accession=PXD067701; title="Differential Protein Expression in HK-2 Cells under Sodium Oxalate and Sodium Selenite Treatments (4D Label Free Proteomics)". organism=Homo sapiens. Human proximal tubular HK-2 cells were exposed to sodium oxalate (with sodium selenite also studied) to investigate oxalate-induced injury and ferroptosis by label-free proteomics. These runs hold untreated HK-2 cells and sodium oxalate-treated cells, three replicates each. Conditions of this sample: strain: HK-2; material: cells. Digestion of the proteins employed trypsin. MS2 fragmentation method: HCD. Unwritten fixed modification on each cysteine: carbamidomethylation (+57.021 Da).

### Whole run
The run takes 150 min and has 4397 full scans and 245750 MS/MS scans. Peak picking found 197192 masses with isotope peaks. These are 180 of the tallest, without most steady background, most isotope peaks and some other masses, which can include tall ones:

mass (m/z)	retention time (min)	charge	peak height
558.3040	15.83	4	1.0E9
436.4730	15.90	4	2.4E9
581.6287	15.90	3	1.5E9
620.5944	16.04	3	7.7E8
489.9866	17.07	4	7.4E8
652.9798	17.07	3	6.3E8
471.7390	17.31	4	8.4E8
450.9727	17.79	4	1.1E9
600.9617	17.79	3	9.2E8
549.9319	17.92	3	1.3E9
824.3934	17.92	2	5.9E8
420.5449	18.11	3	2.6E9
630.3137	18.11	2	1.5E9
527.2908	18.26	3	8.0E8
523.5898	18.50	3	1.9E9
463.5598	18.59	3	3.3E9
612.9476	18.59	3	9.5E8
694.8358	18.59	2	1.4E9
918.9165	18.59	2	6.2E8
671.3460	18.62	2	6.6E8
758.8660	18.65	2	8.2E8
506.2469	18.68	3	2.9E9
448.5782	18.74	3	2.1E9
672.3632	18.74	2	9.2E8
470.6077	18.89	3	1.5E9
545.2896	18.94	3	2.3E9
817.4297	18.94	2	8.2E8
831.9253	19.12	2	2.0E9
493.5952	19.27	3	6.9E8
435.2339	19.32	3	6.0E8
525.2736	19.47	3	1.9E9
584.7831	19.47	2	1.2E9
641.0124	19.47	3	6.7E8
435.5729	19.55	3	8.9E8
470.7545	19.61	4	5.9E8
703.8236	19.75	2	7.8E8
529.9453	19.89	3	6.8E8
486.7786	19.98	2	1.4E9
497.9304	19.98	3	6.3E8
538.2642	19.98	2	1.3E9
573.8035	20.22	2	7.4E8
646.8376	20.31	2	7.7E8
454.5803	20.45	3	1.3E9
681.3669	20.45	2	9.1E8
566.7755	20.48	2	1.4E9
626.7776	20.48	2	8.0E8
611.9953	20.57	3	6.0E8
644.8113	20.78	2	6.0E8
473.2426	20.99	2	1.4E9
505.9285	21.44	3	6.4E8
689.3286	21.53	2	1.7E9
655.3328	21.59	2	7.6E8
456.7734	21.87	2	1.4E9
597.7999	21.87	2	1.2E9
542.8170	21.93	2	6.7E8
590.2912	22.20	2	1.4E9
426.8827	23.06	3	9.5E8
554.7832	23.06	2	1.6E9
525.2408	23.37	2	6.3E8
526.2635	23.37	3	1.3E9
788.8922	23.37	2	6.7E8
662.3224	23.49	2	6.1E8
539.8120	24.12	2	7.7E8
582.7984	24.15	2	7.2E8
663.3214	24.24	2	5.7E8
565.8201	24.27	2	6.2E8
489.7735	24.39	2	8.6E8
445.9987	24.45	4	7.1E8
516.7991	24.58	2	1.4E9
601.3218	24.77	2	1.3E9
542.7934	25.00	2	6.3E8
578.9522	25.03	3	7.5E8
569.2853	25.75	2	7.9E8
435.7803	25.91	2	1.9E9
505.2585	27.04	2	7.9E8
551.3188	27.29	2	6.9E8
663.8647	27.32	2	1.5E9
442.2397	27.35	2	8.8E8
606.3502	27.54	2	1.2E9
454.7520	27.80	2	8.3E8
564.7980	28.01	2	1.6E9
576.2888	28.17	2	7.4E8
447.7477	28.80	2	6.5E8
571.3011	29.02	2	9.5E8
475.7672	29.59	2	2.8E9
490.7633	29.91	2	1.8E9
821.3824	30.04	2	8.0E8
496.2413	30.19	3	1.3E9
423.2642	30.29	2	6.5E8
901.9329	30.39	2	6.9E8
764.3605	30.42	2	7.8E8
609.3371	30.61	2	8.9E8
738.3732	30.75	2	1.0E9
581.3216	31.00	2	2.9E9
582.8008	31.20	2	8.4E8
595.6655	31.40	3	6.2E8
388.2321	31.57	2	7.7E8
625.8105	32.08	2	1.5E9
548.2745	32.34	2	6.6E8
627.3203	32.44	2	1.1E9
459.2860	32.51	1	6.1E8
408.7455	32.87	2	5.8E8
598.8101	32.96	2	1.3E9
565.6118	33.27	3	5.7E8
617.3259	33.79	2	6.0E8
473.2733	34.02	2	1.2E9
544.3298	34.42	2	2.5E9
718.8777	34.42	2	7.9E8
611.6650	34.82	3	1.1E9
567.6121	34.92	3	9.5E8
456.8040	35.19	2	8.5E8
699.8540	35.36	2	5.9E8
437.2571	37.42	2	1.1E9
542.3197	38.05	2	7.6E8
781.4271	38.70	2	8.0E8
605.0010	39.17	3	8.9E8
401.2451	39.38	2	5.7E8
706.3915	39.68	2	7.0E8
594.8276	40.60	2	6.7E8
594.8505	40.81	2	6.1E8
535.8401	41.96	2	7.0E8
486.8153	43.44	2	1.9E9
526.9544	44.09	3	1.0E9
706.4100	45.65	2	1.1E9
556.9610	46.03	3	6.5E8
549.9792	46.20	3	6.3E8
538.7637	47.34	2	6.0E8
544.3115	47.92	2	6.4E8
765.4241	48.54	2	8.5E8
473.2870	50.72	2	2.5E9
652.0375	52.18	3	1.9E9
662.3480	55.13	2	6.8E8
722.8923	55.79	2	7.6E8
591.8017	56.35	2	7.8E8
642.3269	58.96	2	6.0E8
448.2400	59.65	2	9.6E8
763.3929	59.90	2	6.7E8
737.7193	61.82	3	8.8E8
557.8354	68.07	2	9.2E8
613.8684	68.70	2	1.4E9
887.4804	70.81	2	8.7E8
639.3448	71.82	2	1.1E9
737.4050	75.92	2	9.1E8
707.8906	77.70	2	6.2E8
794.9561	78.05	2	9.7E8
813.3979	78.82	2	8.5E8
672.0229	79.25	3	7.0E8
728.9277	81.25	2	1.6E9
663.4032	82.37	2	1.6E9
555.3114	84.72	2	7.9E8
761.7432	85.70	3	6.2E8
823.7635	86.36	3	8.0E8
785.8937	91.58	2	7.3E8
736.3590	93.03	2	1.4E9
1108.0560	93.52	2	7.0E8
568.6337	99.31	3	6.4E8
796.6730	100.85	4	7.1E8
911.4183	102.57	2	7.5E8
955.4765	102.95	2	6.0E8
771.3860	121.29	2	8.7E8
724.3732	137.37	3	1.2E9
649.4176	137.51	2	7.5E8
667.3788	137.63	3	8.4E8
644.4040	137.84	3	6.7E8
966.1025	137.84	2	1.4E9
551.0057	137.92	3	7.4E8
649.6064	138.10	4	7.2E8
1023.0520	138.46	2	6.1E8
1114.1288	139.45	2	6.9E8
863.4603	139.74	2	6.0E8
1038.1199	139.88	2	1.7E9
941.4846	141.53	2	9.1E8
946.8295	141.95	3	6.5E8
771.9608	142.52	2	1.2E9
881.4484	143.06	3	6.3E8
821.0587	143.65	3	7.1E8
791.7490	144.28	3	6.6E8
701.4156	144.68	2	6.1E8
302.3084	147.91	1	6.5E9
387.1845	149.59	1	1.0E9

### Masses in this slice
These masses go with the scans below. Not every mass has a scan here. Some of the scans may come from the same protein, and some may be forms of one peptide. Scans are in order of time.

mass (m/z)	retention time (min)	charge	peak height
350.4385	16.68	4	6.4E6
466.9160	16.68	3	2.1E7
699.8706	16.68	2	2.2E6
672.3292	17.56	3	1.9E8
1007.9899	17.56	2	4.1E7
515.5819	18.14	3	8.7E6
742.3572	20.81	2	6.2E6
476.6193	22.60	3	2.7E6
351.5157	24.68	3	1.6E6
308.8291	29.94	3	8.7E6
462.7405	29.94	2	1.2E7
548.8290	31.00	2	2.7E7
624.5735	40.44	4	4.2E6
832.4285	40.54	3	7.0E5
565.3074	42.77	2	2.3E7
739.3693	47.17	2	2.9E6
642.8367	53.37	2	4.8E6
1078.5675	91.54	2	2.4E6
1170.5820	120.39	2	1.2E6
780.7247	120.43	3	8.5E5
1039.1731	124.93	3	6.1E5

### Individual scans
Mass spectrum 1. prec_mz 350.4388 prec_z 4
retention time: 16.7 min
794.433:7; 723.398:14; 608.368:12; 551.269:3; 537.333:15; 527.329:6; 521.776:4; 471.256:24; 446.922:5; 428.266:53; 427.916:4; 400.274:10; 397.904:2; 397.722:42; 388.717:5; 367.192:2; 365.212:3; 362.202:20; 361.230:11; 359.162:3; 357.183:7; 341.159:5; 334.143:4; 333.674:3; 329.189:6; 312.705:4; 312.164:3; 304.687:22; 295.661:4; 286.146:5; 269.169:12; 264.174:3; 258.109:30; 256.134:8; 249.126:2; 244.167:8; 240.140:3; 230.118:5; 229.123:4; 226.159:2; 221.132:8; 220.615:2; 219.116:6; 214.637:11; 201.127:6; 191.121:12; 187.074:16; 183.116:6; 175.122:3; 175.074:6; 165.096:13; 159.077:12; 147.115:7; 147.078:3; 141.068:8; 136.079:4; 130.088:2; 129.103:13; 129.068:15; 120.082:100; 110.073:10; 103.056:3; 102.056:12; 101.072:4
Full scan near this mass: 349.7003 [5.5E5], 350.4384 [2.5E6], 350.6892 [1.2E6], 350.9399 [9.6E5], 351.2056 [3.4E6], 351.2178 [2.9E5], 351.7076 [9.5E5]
Peptide: AGEVTFADAHRPK (prob. 99%)
Source protein: Serine/arginine-rich splicing factor 5 (SRSF5, Q13243)
Ion assignments: a2 at 101.07, immonium E at 102.06, immonium H at 110.07, immonium F at 120.08, b2 at 129.07, y1-H2O at 129.10, y1-NH3 at 130.09, y1 at 147.12, internal GE-CO at 159.08, internal VT-H2O at 183.12, internal GE at 187.07, internal FA-CO at 191.12, internal VT at 201.13, internal FA at 219.12, internal TF-CO at 221.13, y2-H2O at 226.16, a3 at 230.12, y2 at 244.17, internal TF at 249.13, b3 at 258.11, y4++ at 269.17, y5++ at 304.69, internal FAD at 334.14, b4 at 357.18, y6++ at 362.20, y7-H2O++ at 388.72, y7++ at 397.72, y3 at 400.27, y8++ at 471.26, y9++ at 521.78, y4 at 537.33, y5 at 608.37, y6 at 723.40, y7 at 794.43

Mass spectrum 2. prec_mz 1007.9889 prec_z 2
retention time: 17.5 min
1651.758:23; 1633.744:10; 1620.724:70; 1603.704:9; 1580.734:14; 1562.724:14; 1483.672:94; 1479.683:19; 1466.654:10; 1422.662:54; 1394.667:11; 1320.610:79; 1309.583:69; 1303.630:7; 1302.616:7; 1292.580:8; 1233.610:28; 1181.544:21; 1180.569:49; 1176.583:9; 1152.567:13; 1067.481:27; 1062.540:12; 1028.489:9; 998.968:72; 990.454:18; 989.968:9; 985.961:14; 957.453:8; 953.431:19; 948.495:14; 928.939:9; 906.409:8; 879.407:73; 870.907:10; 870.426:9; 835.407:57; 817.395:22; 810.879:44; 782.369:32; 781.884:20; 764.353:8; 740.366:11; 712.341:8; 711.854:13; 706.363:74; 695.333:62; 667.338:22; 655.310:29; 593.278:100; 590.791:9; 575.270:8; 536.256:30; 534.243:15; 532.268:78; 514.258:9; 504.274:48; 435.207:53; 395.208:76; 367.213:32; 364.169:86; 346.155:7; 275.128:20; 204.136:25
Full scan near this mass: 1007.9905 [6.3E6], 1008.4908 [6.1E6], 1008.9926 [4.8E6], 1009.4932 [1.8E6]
Peptide: TGVHHYSGNNIELGTACGK (prob. 99%)
Source protein: Large ribosomal subunit protein eL30 (RPL30, P62888)
Ion assignments: y2 at 204.14, internal HH at 275.13, y3 at 364.17, a4 at 367.21, b4 at 395.21, y4 at 435.21, a5 at 504.27, b5-H2O at 514.26, b5 at 532.27, b10++ at 534.24, y5 at 536.26, y6-H2O at 575.27, b11++ at 590.79, y6 at 593.28, b12++ at 655.31, a6 at 667.34, b6 at 695.33, y7 at 706.36, b13++ at 711.85, b14++ at 740.37, b7-H2O at 764.35, b15-H2O++ at 781.88, b7 at 782.37, y15++ at 810.88, y8-H2O at 817.40, y8 at 835.41, y16-H2O++ at 870.43, y16-NH3++ at 870.91, y16++ at 879.41, b17++ at 906.41, y17++ at 928.94, y9 at 948.50, b9 at 953.43, y18++ at 957.45, precursor-H2O++ at 998.97, y10 at 1062.54, b10 at 1067.48, a11 at 1152.57, y11 at 1176.58, b11 at 1180.57, y12 at 1233.61, b12-NH3 at 1292.58, y13-H2O at 1302.62, y13-NH3 at 1303.63, b12 at 1309.58, y13 at 1320.61, b13 at 1422.66, y14-NH3 at 1466.65, b14 at 1479.68, y14 at 1483.67, b15-H2O at 1562.72, b15 at 1580.73, y15-NH3 at 1603.70, y15 at 1620.72, b16 at 1651.76

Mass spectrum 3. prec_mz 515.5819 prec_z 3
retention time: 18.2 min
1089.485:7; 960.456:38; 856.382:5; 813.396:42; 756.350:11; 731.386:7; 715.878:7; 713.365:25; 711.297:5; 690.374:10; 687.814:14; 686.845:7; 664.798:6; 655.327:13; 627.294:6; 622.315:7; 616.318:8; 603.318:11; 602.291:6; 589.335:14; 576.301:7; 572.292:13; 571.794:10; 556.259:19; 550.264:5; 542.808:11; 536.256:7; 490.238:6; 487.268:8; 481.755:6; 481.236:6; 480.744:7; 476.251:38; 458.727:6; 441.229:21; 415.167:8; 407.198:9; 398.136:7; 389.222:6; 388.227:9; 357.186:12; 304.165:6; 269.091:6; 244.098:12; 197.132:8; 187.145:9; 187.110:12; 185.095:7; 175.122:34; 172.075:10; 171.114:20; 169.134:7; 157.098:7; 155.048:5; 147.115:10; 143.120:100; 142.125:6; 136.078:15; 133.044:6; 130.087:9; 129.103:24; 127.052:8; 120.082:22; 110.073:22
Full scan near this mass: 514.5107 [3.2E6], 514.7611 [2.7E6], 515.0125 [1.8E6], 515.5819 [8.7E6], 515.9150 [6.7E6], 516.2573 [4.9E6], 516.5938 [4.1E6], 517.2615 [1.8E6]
Peptide: AVGNNEFGTVDHER (prob. 99%)
Source protein: [Pyruvate dehydrogenase [acetyl-transferring]]-phosphatase 1, mitochondrial (PDP1, Q9P0J1)
Ion assignments: immonium H at 110.07, immonium F at 120.08, internal VG-CO at 129.10, a2 at 143.12, internal VG at 157.10, b2 at 171.11, internal GN at 172.08, y1 at 175.12, y2 at 304.17, y7++ at 407.20, y3 at 441.23, y8++ at 480.74, y9-H2O++ at 536.26, y4 at 556.26, y5 at 655.33, y12++ at 687.81, y6 at 756.35, y7 at 813.40, y8 at 960.46, y9 at 1089.49

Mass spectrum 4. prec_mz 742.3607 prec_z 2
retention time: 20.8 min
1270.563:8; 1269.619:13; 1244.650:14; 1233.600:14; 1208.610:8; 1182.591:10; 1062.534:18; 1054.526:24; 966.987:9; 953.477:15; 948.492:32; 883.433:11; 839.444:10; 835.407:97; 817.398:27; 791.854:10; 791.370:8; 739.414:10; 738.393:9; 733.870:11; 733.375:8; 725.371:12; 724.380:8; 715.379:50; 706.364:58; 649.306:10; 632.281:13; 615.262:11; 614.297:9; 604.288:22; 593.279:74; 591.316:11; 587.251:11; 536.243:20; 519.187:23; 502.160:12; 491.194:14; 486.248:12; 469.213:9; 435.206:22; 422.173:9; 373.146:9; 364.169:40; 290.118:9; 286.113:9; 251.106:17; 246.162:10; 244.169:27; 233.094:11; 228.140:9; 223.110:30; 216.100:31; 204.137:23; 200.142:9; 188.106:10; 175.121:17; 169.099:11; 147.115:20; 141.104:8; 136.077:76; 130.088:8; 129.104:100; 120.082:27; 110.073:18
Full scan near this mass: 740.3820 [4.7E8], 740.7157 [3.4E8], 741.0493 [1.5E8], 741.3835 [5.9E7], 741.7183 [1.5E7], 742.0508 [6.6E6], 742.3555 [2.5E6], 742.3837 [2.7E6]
Compared with scan 2, the neutral mass is about 531.26 Da lighter. Recurring here: scan 2's y3, y4, y6, y7, y8, y9, y10 and y12. Moved by the same mass: that scan's b7 to 251.11 (b2 here), b9 to 422.17 (b4 here), b11 to 649.31 (b6 here).
Peptide: YSGNNIELGTACGK (prob. 90%)
Source protein: Large ribosomal subunit protein eL30 (RPL30, P62888)
Ion assignments: y1-H2O at 129.10, y1-NH3 at 130.09, immonium Y at 136.08, y1 at 147.12, y2 at 204.14, a2 at 223.11, b2-H2O at 233.09, b2 at 251.11, b3-H2O at 290.12, y3 at 364.17, b4 at 422.17, y4 at 435.21, b5-NH3 at 519.19, y6 at 593.28, b6-NH3 at 632.28, b6 at 649.31, y7 at 706.36, y8-H2O at 817.40, y8 at 835.41, y9 at 948.49, y10 at 1062.53, y12 at 1233.60

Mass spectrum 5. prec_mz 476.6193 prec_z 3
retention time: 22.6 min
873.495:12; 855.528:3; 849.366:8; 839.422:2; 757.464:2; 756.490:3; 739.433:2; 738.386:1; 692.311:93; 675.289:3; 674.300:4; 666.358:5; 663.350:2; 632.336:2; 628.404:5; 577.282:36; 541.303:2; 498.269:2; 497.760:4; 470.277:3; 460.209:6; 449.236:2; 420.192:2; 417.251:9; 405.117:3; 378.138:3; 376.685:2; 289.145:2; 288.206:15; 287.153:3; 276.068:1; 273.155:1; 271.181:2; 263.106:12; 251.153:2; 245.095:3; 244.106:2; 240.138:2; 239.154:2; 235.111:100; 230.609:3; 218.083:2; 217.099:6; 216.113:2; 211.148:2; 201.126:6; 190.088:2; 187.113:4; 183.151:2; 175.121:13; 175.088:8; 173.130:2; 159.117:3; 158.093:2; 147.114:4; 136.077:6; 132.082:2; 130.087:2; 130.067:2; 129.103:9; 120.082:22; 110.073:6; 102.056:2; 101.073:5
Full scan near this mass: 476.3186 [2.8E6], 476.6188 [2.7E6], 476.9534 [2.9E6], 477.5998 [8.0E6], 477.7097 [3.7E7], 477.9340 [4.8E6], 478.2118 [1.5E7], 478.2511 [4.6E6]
Peptide: HGQHLVQQLVLR (prob. 65%)
Source protein: Torsin-3A (TOR3A, Q9H497), if the peptide is right
Ion assignments: immonium Q at 101.07, immonium H at 110.07, y1-NH3 at 158.09, y1 at 175.12, b4++ at 230.61, y2-NH3 at 271.18, b5++ at 287.15, y2 at 288.21, b4 at 460.21

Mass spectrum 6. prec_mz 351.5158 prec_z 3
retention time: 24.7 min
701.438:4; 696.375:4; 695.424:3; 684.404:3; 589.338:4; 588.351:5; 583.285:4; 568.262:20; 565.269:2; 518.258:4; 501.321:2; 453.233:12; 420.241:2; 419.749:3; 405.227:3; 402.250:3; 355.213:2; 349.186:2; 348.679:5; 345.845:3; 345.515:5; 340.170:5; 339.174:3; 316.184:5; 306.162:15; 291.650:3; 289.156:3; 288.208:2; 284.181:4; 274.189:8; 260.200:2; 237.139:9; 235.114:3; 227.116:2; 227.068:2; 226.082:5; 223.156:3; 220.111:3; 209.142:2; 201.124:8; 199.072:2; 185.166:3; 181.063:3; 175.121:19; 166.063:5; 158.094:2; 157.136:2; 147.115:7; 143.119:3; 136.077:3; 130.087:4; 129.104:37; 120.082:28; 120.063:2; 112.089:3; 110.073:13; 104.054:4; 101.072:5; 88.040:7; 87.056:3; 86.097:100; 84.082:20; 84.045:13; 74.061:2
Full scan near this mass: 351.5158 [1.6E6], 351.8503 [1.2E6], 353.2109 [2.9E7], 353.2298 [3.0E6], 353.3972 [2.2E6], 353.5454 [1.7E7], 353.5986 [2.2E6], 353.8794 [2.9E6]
Peptide: QDLKDFMR (prob. 99%)
Source protein: Serine/arginine-rich splicing factor 5 (SRSF5, Q13243) (or a close relative)
Ion assignments: immonium Q-NH3 at 84.05, immonium K-NH3 at 84.08, immonium L/I at 86.10, immonium D at 88.04, a1 at 101.07, immonium M at 104.05, immonium R-NH3 at 112.09, immonium F at 120.08, y1-NH3 at 158.09, y1 at 175.12, b2-H2O at 226.08, b2-NH3 at 227.07, b5-H2O++ at 291.65, y2 at 306.16, b3-H2O at 339.17, y5-NH3++ at 340.17, precursor-H2O+++ at 345.52, y5++ at 348.68, y6++ at 405.23, y3 at 453.23, y4 at 568.26, b5-NH3 at 583.29

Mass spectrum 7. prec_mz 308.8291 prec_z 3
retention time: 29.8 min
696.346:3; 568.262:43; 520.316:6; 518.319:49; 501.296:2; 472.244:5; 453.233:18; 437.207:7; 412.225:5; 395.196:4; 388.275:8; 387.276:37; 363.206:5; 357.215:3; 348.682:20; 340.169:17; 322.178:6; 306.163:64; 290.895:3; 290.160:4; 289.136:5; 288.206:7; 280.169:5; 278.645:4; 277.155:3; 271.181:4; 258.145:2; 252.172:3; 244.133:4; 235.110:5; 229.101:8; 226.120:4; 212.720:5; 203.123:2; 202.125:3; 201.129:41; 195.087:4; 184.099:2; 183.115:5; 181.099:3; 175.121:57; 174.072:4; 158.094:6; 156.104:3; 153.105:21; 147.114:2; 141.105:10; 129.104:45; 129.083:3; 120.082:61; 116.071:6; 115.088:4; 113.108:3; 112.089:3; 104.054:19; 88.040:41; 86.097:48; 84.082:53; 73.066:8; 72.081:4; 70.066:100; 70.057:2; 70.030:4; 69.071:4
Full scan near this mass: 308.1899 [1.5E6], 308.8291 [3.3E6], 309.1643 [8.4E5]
Compared with scan 6, this peptide measures about 128.06 Da lighter. Recurring here: that scan's y1, y2, y3, y4 and y5++.
Peptide: DLKDFMR (prob. 99%)
Source protein: Serine/arginine-rich splicing factor 5 (SRSF5, Q13243) (or a close relative)
Ion assignments: immonium K-NH3 at 84.08, immonium L/I at 86.10, a1 at 88.04, immonium M at 104.05, immonium R-NH3 at 112.09, immonium F at 120.08, y1-NH3 at 158.09, y1 at 175.12, a2 at 201.13, internal KD at 244.13, y2-NH3 at 289.14, y2 at 306.16, y5-NH3++ at 340.17, y5++ at 348.68, b3 at 357.22, y3 at 453.23, b4 at 472.24, y4 at 568.26

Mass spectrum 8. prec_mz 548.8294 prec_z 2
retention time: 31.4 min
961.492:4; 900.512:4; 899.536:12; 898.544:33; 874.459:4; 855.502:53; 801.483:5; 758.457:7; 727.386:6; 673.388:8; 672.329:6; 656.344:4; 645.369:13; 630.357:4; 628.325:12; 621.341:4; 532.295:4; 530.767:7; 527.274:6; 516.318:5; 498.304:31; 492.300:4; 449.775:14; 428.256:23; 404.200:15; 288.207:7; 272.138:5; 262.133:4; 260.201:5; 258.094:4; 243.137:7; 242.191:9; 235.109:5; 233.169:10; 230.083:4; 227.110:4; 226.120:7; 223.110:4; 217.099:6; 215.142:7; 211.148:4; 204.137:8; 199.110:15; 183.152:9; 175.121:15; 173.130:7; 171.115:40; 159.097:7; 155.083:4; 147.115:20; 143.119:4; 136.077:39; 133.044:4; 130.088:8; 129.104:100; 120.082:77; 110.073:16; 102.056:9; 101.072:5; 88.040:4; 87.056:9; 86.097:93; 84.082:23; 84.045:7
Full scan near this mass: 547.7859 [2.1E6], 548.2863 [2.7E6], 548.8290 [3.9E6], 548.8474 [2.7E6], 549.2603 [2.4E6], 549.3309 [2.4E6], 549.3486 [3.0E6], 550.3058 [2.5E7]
Peptide: TPPQVNSILK (prob. 99%)
Source protein: [Pyruvate dehydrogenase [acetyl-transferring]]-phosphatase 1, mitochondrial (PDP1, Q9P0J1)
Ion assignments: immonium Q-NH3 at 84.05, immonium K-NH3 at 84.08, immonium L/I at 86.10, immonium N at 87.06, immonium Q at 101.07, y1-H2O at 129.10, y1-NH3 at 130.09, y1 at 147.12, a2 at 171.12, b2 at 199.11, y2-H2O at 242.19, y2 at 260.20, internal NSIL at 428.26, y8++ at 449.78, y9++ at 498.30, y7 at 801.48, y8 at 898.54

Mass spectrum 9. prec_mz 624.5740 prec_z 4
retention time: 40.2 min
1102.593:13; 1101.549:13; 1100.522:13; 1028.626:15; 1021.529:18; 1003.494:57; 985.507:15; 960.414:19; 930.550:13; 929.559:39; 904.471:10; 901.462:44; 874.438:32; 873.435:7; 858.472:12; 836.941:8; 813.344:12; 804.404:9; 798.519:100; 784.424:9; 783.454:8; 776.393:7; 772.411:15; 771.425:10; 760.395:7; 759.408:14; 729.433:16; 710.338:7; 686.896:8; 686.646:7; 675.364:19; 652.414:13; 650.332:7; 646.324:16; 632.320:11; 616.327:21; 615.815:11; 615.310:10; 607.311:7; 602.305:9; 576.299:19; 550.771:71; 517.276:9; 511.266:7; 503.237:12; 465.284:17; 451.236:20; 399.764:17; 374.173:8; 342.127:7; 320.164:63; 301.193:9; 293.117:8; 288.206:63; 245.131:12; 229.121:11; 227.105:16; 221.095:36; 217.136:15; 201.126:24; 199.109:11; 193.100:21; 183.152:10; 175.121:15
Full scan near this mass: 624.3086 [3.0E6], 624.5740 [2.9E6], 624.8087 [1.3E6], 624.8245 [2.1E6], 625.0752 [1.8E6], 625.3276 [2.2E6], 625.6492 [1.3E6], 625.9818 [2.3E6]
Peptide: IPPNYHTPPYLTAEPEVTYHR (prob. 90%)
Source protein: [Pyruvate dehydrogenase [acetyl-transferring]]-phosphatase 1, mitochondrial (PDP1, Q9P0J1)
Ion assignments: y1 at 175.12, a2 at 183.15, y7++ at 451.24, y4 at 576.30, y5 at 675.36, y6 at 804.40, y14++ at 836.94, y7 at 901.46, y9 at 1101.55

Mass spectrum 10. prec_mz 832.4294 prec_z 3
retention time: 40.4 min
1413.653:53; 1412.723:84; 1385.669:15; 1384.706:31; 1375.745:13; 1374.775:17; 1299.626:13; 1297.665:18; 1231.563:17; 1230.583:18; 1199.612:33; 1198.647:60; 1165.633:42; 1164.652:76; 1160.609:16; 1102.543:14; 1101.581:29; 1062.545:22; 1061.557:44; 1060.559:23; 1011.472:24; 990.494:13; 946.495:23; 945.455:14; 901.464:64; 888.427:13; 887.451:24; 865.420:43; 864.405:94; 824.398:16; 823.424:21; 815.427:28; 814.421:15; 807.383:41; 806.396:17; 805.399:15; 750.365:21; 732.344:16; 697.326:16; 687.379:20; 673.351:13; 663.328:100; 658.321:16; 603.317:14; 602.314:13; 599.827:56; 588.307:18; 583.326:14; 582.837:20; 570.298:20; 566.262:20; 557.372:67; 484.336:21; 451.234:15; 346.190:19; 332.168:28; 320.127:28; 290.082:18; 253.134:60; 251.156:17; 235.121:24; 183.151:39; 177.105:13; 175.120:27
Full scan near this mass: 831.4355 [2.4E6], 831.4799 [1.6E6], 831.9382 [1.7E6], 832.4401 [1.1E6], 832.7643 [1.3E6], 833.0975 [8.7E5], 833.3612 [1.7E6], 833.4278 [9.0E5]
The same neutral mass as scan 9, in a different charge state and at about the same time. The peaks in common include that scan's y1, y7 and y7++.
Peptide: IPPNYHTPPYLTAEPEVTYHR (prob. 60%)
Source protein: [Pyruvate dehydrogenase [acetyl-transferring]]-phosphatase 1, mitochondrial (PDP1, Q9P0J1), if the peptide is right
Ion assignments: y1 at 175.12, a2 at 183.15, y7++ at 451.23, b7-H2O at 805.40, b7-NH3 at 806.40, b7 at 823.42, y15++ at 887.45, y7 at 901.46, y11-H2O at 1297.67

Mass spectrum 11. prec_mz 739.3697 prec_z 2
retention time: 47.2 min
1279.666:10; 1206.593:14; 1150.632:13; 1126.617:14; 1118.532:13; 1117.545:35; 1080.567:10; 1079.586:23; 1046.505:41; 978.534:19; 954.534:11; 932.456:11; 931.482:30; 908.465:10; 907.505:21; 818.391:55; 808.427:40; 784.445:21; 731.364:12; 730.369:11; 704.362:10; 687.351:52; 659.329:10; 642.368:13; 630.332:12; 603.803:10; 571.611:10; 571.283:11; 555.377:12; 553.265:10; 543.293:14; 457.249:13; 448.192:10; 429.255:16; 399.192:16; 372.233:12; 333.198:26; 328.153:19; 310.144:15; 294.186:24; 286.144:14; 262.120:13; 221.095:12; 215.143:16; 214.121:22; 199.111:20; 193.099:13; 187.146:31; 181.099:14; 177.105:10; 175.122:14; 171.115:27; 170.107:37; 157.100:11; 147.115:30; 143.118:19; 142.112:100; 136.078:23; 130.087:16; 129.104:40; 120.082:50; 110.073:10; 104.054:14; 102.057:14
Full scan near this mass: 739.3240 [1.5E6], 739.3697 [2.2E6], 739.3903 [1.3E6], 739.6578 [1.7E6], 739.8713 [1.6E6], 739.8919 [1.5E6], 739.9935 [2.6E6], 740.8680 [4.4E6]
Peptide: VGGFADLMGSNGPQK (prob. 99%)
Source protein: E3 ubiquitin-protein ligase Itchy homolog (ITCH, Q96J02)
Ion assignments: immonium M at 104.05, immonium F at 120.08, a2 at 129.10, y1-NH3 at 130.09, y1 at 147.12, b2 at 157.10, b3 at 214.12, internal GGF at 262.12, y3 at 372.23, y4 at 429.26, y5 at 543.29, y6 at 630.33, y7 at 687.35, precursor-H2O++ at 730.37, y8 at 818.39, y9 at 931.48, y10 at 1046.51, y11 at 1117.55

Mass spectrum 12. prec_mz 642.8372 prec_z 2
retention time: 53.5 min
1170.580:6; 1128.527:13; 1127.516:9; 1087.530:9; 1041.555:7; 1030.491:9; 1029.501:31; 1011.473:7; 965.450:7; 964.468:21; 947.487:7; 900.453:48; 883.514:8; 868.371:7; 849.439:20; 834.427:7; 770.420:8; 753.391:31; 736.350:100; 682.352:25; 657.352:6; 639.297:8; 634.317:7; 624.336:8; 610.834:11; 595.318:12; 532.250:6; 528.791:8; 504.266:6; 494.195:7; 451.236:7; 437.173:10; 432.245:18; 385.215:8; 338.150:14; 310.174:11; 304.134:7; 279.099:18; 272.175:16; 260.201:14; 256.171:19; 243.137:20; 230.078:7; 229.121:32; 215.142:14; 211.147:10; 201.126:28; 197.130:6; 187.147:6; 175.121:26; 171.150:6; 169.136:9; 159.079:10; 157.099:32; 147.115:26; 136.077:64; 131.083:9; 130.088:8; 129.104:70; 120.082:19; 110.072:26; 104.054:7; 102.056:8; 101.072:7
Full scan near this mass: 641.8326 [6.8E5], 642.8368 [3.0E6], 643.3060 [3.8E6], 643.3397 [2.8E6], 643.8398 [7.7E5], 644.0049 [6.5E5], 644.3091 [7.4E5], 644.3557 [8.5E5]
Peptide: GVVEFASYGDLK (prob. 99%)
Source protein: Serine/arginine-rich splicing factor 5 (SRSF5, Q13243)
Ion assignments: immonium E at 102.06, immonium F at 120.08, a2 at 129.10, y1-NH3 at 130.09, internal AS-CO at 131.08, immonium Y at 136.08, y1 at 147.12, b2 at 157.10, internal AS at 159.08, internal VE-CO at 201.13, internal VE at 229.12, b3 at 256.17, y2 at 260.20, b4 at 385.22, y4 at 432.25, y5 at 595.32, precursor-NH3++ at 634.32, y6 at 682.35, y7 at 753.39, y8 at 900.45, y9 at 1029.50

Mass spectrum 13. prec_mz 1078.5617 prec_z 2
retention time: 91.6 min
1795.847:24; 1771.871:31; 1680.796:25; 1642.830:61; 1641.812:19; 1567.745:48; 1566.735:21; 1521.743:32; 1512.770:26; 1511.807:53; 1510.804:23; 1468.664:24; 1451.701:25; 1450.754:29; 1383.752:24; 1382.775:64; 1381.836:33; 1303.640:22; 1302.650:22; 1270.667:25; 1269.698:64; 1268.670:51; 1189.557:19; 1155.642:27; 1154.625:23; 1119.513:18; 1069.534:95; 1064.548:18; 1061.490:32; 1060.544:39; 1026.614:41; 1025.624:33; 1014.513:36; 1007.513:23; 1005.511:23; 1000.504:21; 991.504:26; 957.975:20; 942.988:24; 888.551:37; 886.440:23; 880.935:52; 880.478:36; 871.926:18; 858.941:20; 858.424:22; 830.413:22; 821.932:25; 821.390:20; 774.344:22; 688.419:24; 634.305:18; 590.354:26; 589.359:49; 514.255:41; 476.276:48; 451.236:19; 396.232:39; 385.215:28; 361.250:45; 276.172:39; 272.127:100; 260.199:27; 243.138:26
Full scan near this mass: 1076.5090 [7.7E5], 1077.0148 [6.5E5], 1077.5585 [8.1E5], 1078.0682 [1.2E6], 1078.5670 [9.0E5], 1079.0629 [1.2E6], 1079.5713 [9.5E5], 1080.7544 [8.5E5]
Peptide: AAELEMELN(deam)EHSLVIDTLK (prob. 80%)
Source protein: Prefoldin subunit 2 (PFDN2, Q9UHV9), if the peptide is right
Ion assignments: internal EL at 243.14, y2 at 260.20, b3 at 272.13, y3 at 361.25, b4 at 385.22, y4 at 476.28, b5 at 514.26, y5 at 589.36, y6 at 688.42, b7 at 774.34, y14++ at 821.93, y15++ at 886.44, y8 at 888.55, y16++ at 942.99, b18++ at 1005.51, y17++ at 1007.51, y9 at 1025.62, precursor-H2O++ at 1069.53, y10 at 1154.63, y11 at 1269.70, y12 at 1382.78, b13 at 1468.66, y13 at 1511.81, b14 at 1567.75, y14 at 1642.83, b15 at 1680.80, y15 at 1771.87, b16 at 1795.85

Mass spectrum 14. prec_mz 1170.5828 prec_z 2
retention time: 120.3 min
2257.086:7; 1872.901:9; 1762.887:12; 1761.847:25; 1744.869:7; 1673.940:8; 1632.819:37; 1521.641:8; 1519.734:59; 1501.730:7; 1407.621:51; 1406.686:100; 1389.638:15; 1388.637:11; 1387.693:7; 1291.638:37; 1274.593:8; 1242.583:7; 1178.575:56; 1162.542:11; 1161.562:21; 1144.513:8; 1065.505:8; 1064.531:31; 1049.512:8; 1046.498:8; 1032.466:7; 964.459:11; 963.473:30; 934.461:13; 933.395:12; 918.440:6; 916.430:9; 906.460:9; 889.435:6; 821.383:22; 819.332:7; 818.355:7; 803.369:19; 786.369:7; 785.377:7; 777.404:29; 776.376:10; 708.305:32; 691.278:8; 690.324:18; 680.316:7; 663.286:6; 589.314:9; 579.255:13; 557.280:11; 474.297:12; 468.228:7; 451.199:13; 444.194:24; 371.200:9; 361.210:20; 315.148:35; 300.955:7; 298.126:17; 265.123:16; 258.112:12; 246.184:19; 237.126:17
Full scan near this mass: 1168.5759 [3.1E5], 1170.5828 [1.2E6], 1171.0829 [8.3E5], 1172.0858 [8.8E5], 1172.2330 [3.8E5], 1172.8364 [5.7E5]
Peptide: TYWQELIDLNTGESTDIDVK (prob. 99%)
Source protein: [Pyruvate dehydrogenase [acetyl-transferring]]-phosphatase 1, mitochondrial (PDP1, Q9P0J1)
Ion assignments: a2 at 237.13, y2 at 246.18, internal QE at 258.11, b2 at 265.12, internal WQ at 315.15, y3 at 361.21, internal WQE at 444.19, b3 at 451.20, y4 at 474.30, internal WQEL at 557.28, b4 at 579.26, y5 at 589.31, b5-NH3 at 691.28, b5 at 708.31, y7 at 777.40, b6-H2O at 803.37, b6 at 821.38, y8-NH3 at 889.44, y8 at 906.46, b7 at 934.46, y9 at 963.47, b8-NH3 at 1032.47, y10-H2O at 1046.50, b8 at 1049.51, y10 at 1064.53, precursor-H2O++ at 1161.56, y11 at 1178.58, y12-NH3 at 1274.59, y12 at 1291.64, y13-H2O at 1388.64, y13-NH3 at 1389.64, y13 at 1406.69, y14-H2O at 1501.73, y14 at 1519.73, y15 at 1632.82, y16-NH3 at 1744.87, y16 at 1761.85, y17-NH3 at 1872.90

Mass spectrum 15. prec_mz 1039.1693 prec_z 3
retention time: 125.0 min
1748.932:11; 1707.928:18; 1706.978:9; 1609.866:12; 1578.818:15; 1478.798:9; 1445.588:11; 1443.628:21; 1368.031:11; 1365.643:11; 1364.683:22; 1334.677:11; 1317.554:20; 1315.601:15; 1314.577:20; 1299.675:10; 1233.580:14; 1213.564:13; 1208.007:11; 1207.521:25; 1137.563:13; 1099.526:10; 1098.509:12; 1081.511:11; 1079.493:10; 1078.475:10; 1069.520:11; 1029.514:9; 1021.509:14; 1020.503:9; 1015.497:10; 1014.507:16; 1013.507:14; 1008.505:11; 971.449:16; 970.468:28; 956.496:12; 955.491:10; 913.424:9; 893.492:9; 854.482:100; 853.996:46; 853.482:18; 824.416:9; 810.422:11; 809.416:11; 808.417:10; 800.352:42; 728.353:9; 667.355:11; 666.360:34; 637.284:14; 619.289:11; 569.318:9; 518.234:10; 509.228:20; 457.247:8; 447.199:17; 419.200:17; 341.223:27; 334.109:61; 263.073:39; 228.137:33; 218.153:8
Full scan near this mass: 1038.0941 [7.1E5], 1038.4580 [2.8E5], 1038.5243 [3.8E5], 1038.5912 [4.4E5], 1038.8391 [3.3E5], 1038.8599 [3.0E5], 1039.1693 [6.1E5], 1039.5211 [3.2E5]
Peptide: LNLLDDGTLMIQN(deam)TQETDQGIYQCMAK via the M+1 peak (prob. 55%); else LNLLDDGTLMIQ(deam)NTQETDQGIYQCMAK via the M+1 peak (prob. 15%); else LNLLDDGTLMIQNTQ(deam)ETDQGIYQCMAK via the M+1 peak (prob. 10%)
Source protein: Peroxidasin homolog (PXDN, Q92626)
Ion assignments, assuming the first: y2 at 218.15, b2 at 228.14, b3 at 341.22, y4 at 509.23, y5 at 637.28, b6-H2O at 666.36, y6 at 800.35, b8-H2O at 824.42, y7 at 913.42, b9 at 955.49, b9 isotope at 956.50, y8 at 970.47, b10-NH3 at 1069.52, y9-NH3 at 1081.51, y9 at 1098.51, y21-NH3++ at 1207.52, y10 at 1213.56, y11 at 1314.58, y12 at 1443.63

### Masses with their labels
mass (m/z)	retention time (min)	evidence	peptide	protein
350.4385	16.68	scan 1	AGEVTFADAHRPK	SRSF5
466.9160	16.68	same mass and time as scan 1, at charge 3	AGEVTFADAHRPK	SRSF5
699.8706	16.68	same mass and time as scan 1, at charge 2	AGEVTFADAHRPK	SRSF5
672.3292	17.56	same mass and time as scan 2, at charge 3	TGVHHYSGNNIELGTACGK	RPL30
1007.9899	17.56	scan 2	TGVHHYSGNNIELGTACGK	RPL30
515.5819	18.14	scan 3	AVGNNEFGTVDHER	PDP1
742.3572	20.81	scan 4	YSGNNIELGTACGK	RPL30
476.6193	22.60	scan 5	HGQHLVQQLVLR (uncertain)	TOR3A, if the peptide is right
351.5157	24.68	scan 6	QDLKDFMR	SRSF5 (or a close relative)
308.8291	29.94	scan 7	DLKDFMR	SRSF5 (or a close relative)
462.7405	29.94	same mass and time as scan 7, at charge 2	DLKDFMR	SRSF5 (or a close relative)
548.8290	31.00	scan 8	TPPQVNSILK	PDP1
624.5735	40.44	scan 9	IPPNYHTPPYLTAEPEVTYHR	PDP1
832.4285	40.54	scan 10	IPPNYHTPPYLTAEPEVTYHR (uncertain)	PDP1, if the peptide is right
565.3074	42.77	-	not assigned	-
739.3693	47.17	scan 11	VGGFADLMGSNGPQK	ITCH
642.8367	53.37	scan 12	GVVEFASYGDLK	SRSF5
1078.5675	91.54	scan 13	AAELEMELN(deam)EHSLVIDTLK (uncertain)	PFDN2, if the peptide is right
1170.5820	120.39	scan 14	TYWQELIDLNTGESTDIDVK	PDP1
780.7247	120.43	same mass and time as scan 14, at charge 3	TYWQELIDLNTGESTDIDVK	PDP1
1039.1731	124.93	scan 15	LNLLDDGTLMIQN(deam)TQETDQGIYQCMAK via the M+1 peak (uncertain)	PXDN

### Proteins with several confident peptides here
- Scans 1, 6, 7 and 12: 4 peptides of Serine/arginine-rich splicing factor 5 (SRSF5, Q13243). These scans cover residues 122-129, 131-143 and 147-158 of its 272 residues. 2 of the peptides could also come from a close relative.
- Scans 2 and 4: 2 peptides of Large ribosomal subunit protein eL30 (RPL30, P62888). These scans cover residues 69-87 of its 115 residues.
- Scans 3, 8, 9 and 14: 4 peptides of [Pyruvate dehydrogenase [acetyl-transferring]]-phosphatase 1, mitochondrial (PDP1, Q9P0J1). These scans cover residues 81-90, 214-233, 385-405 and 486-499 of its 537 residues. Scan 10 may belong here too.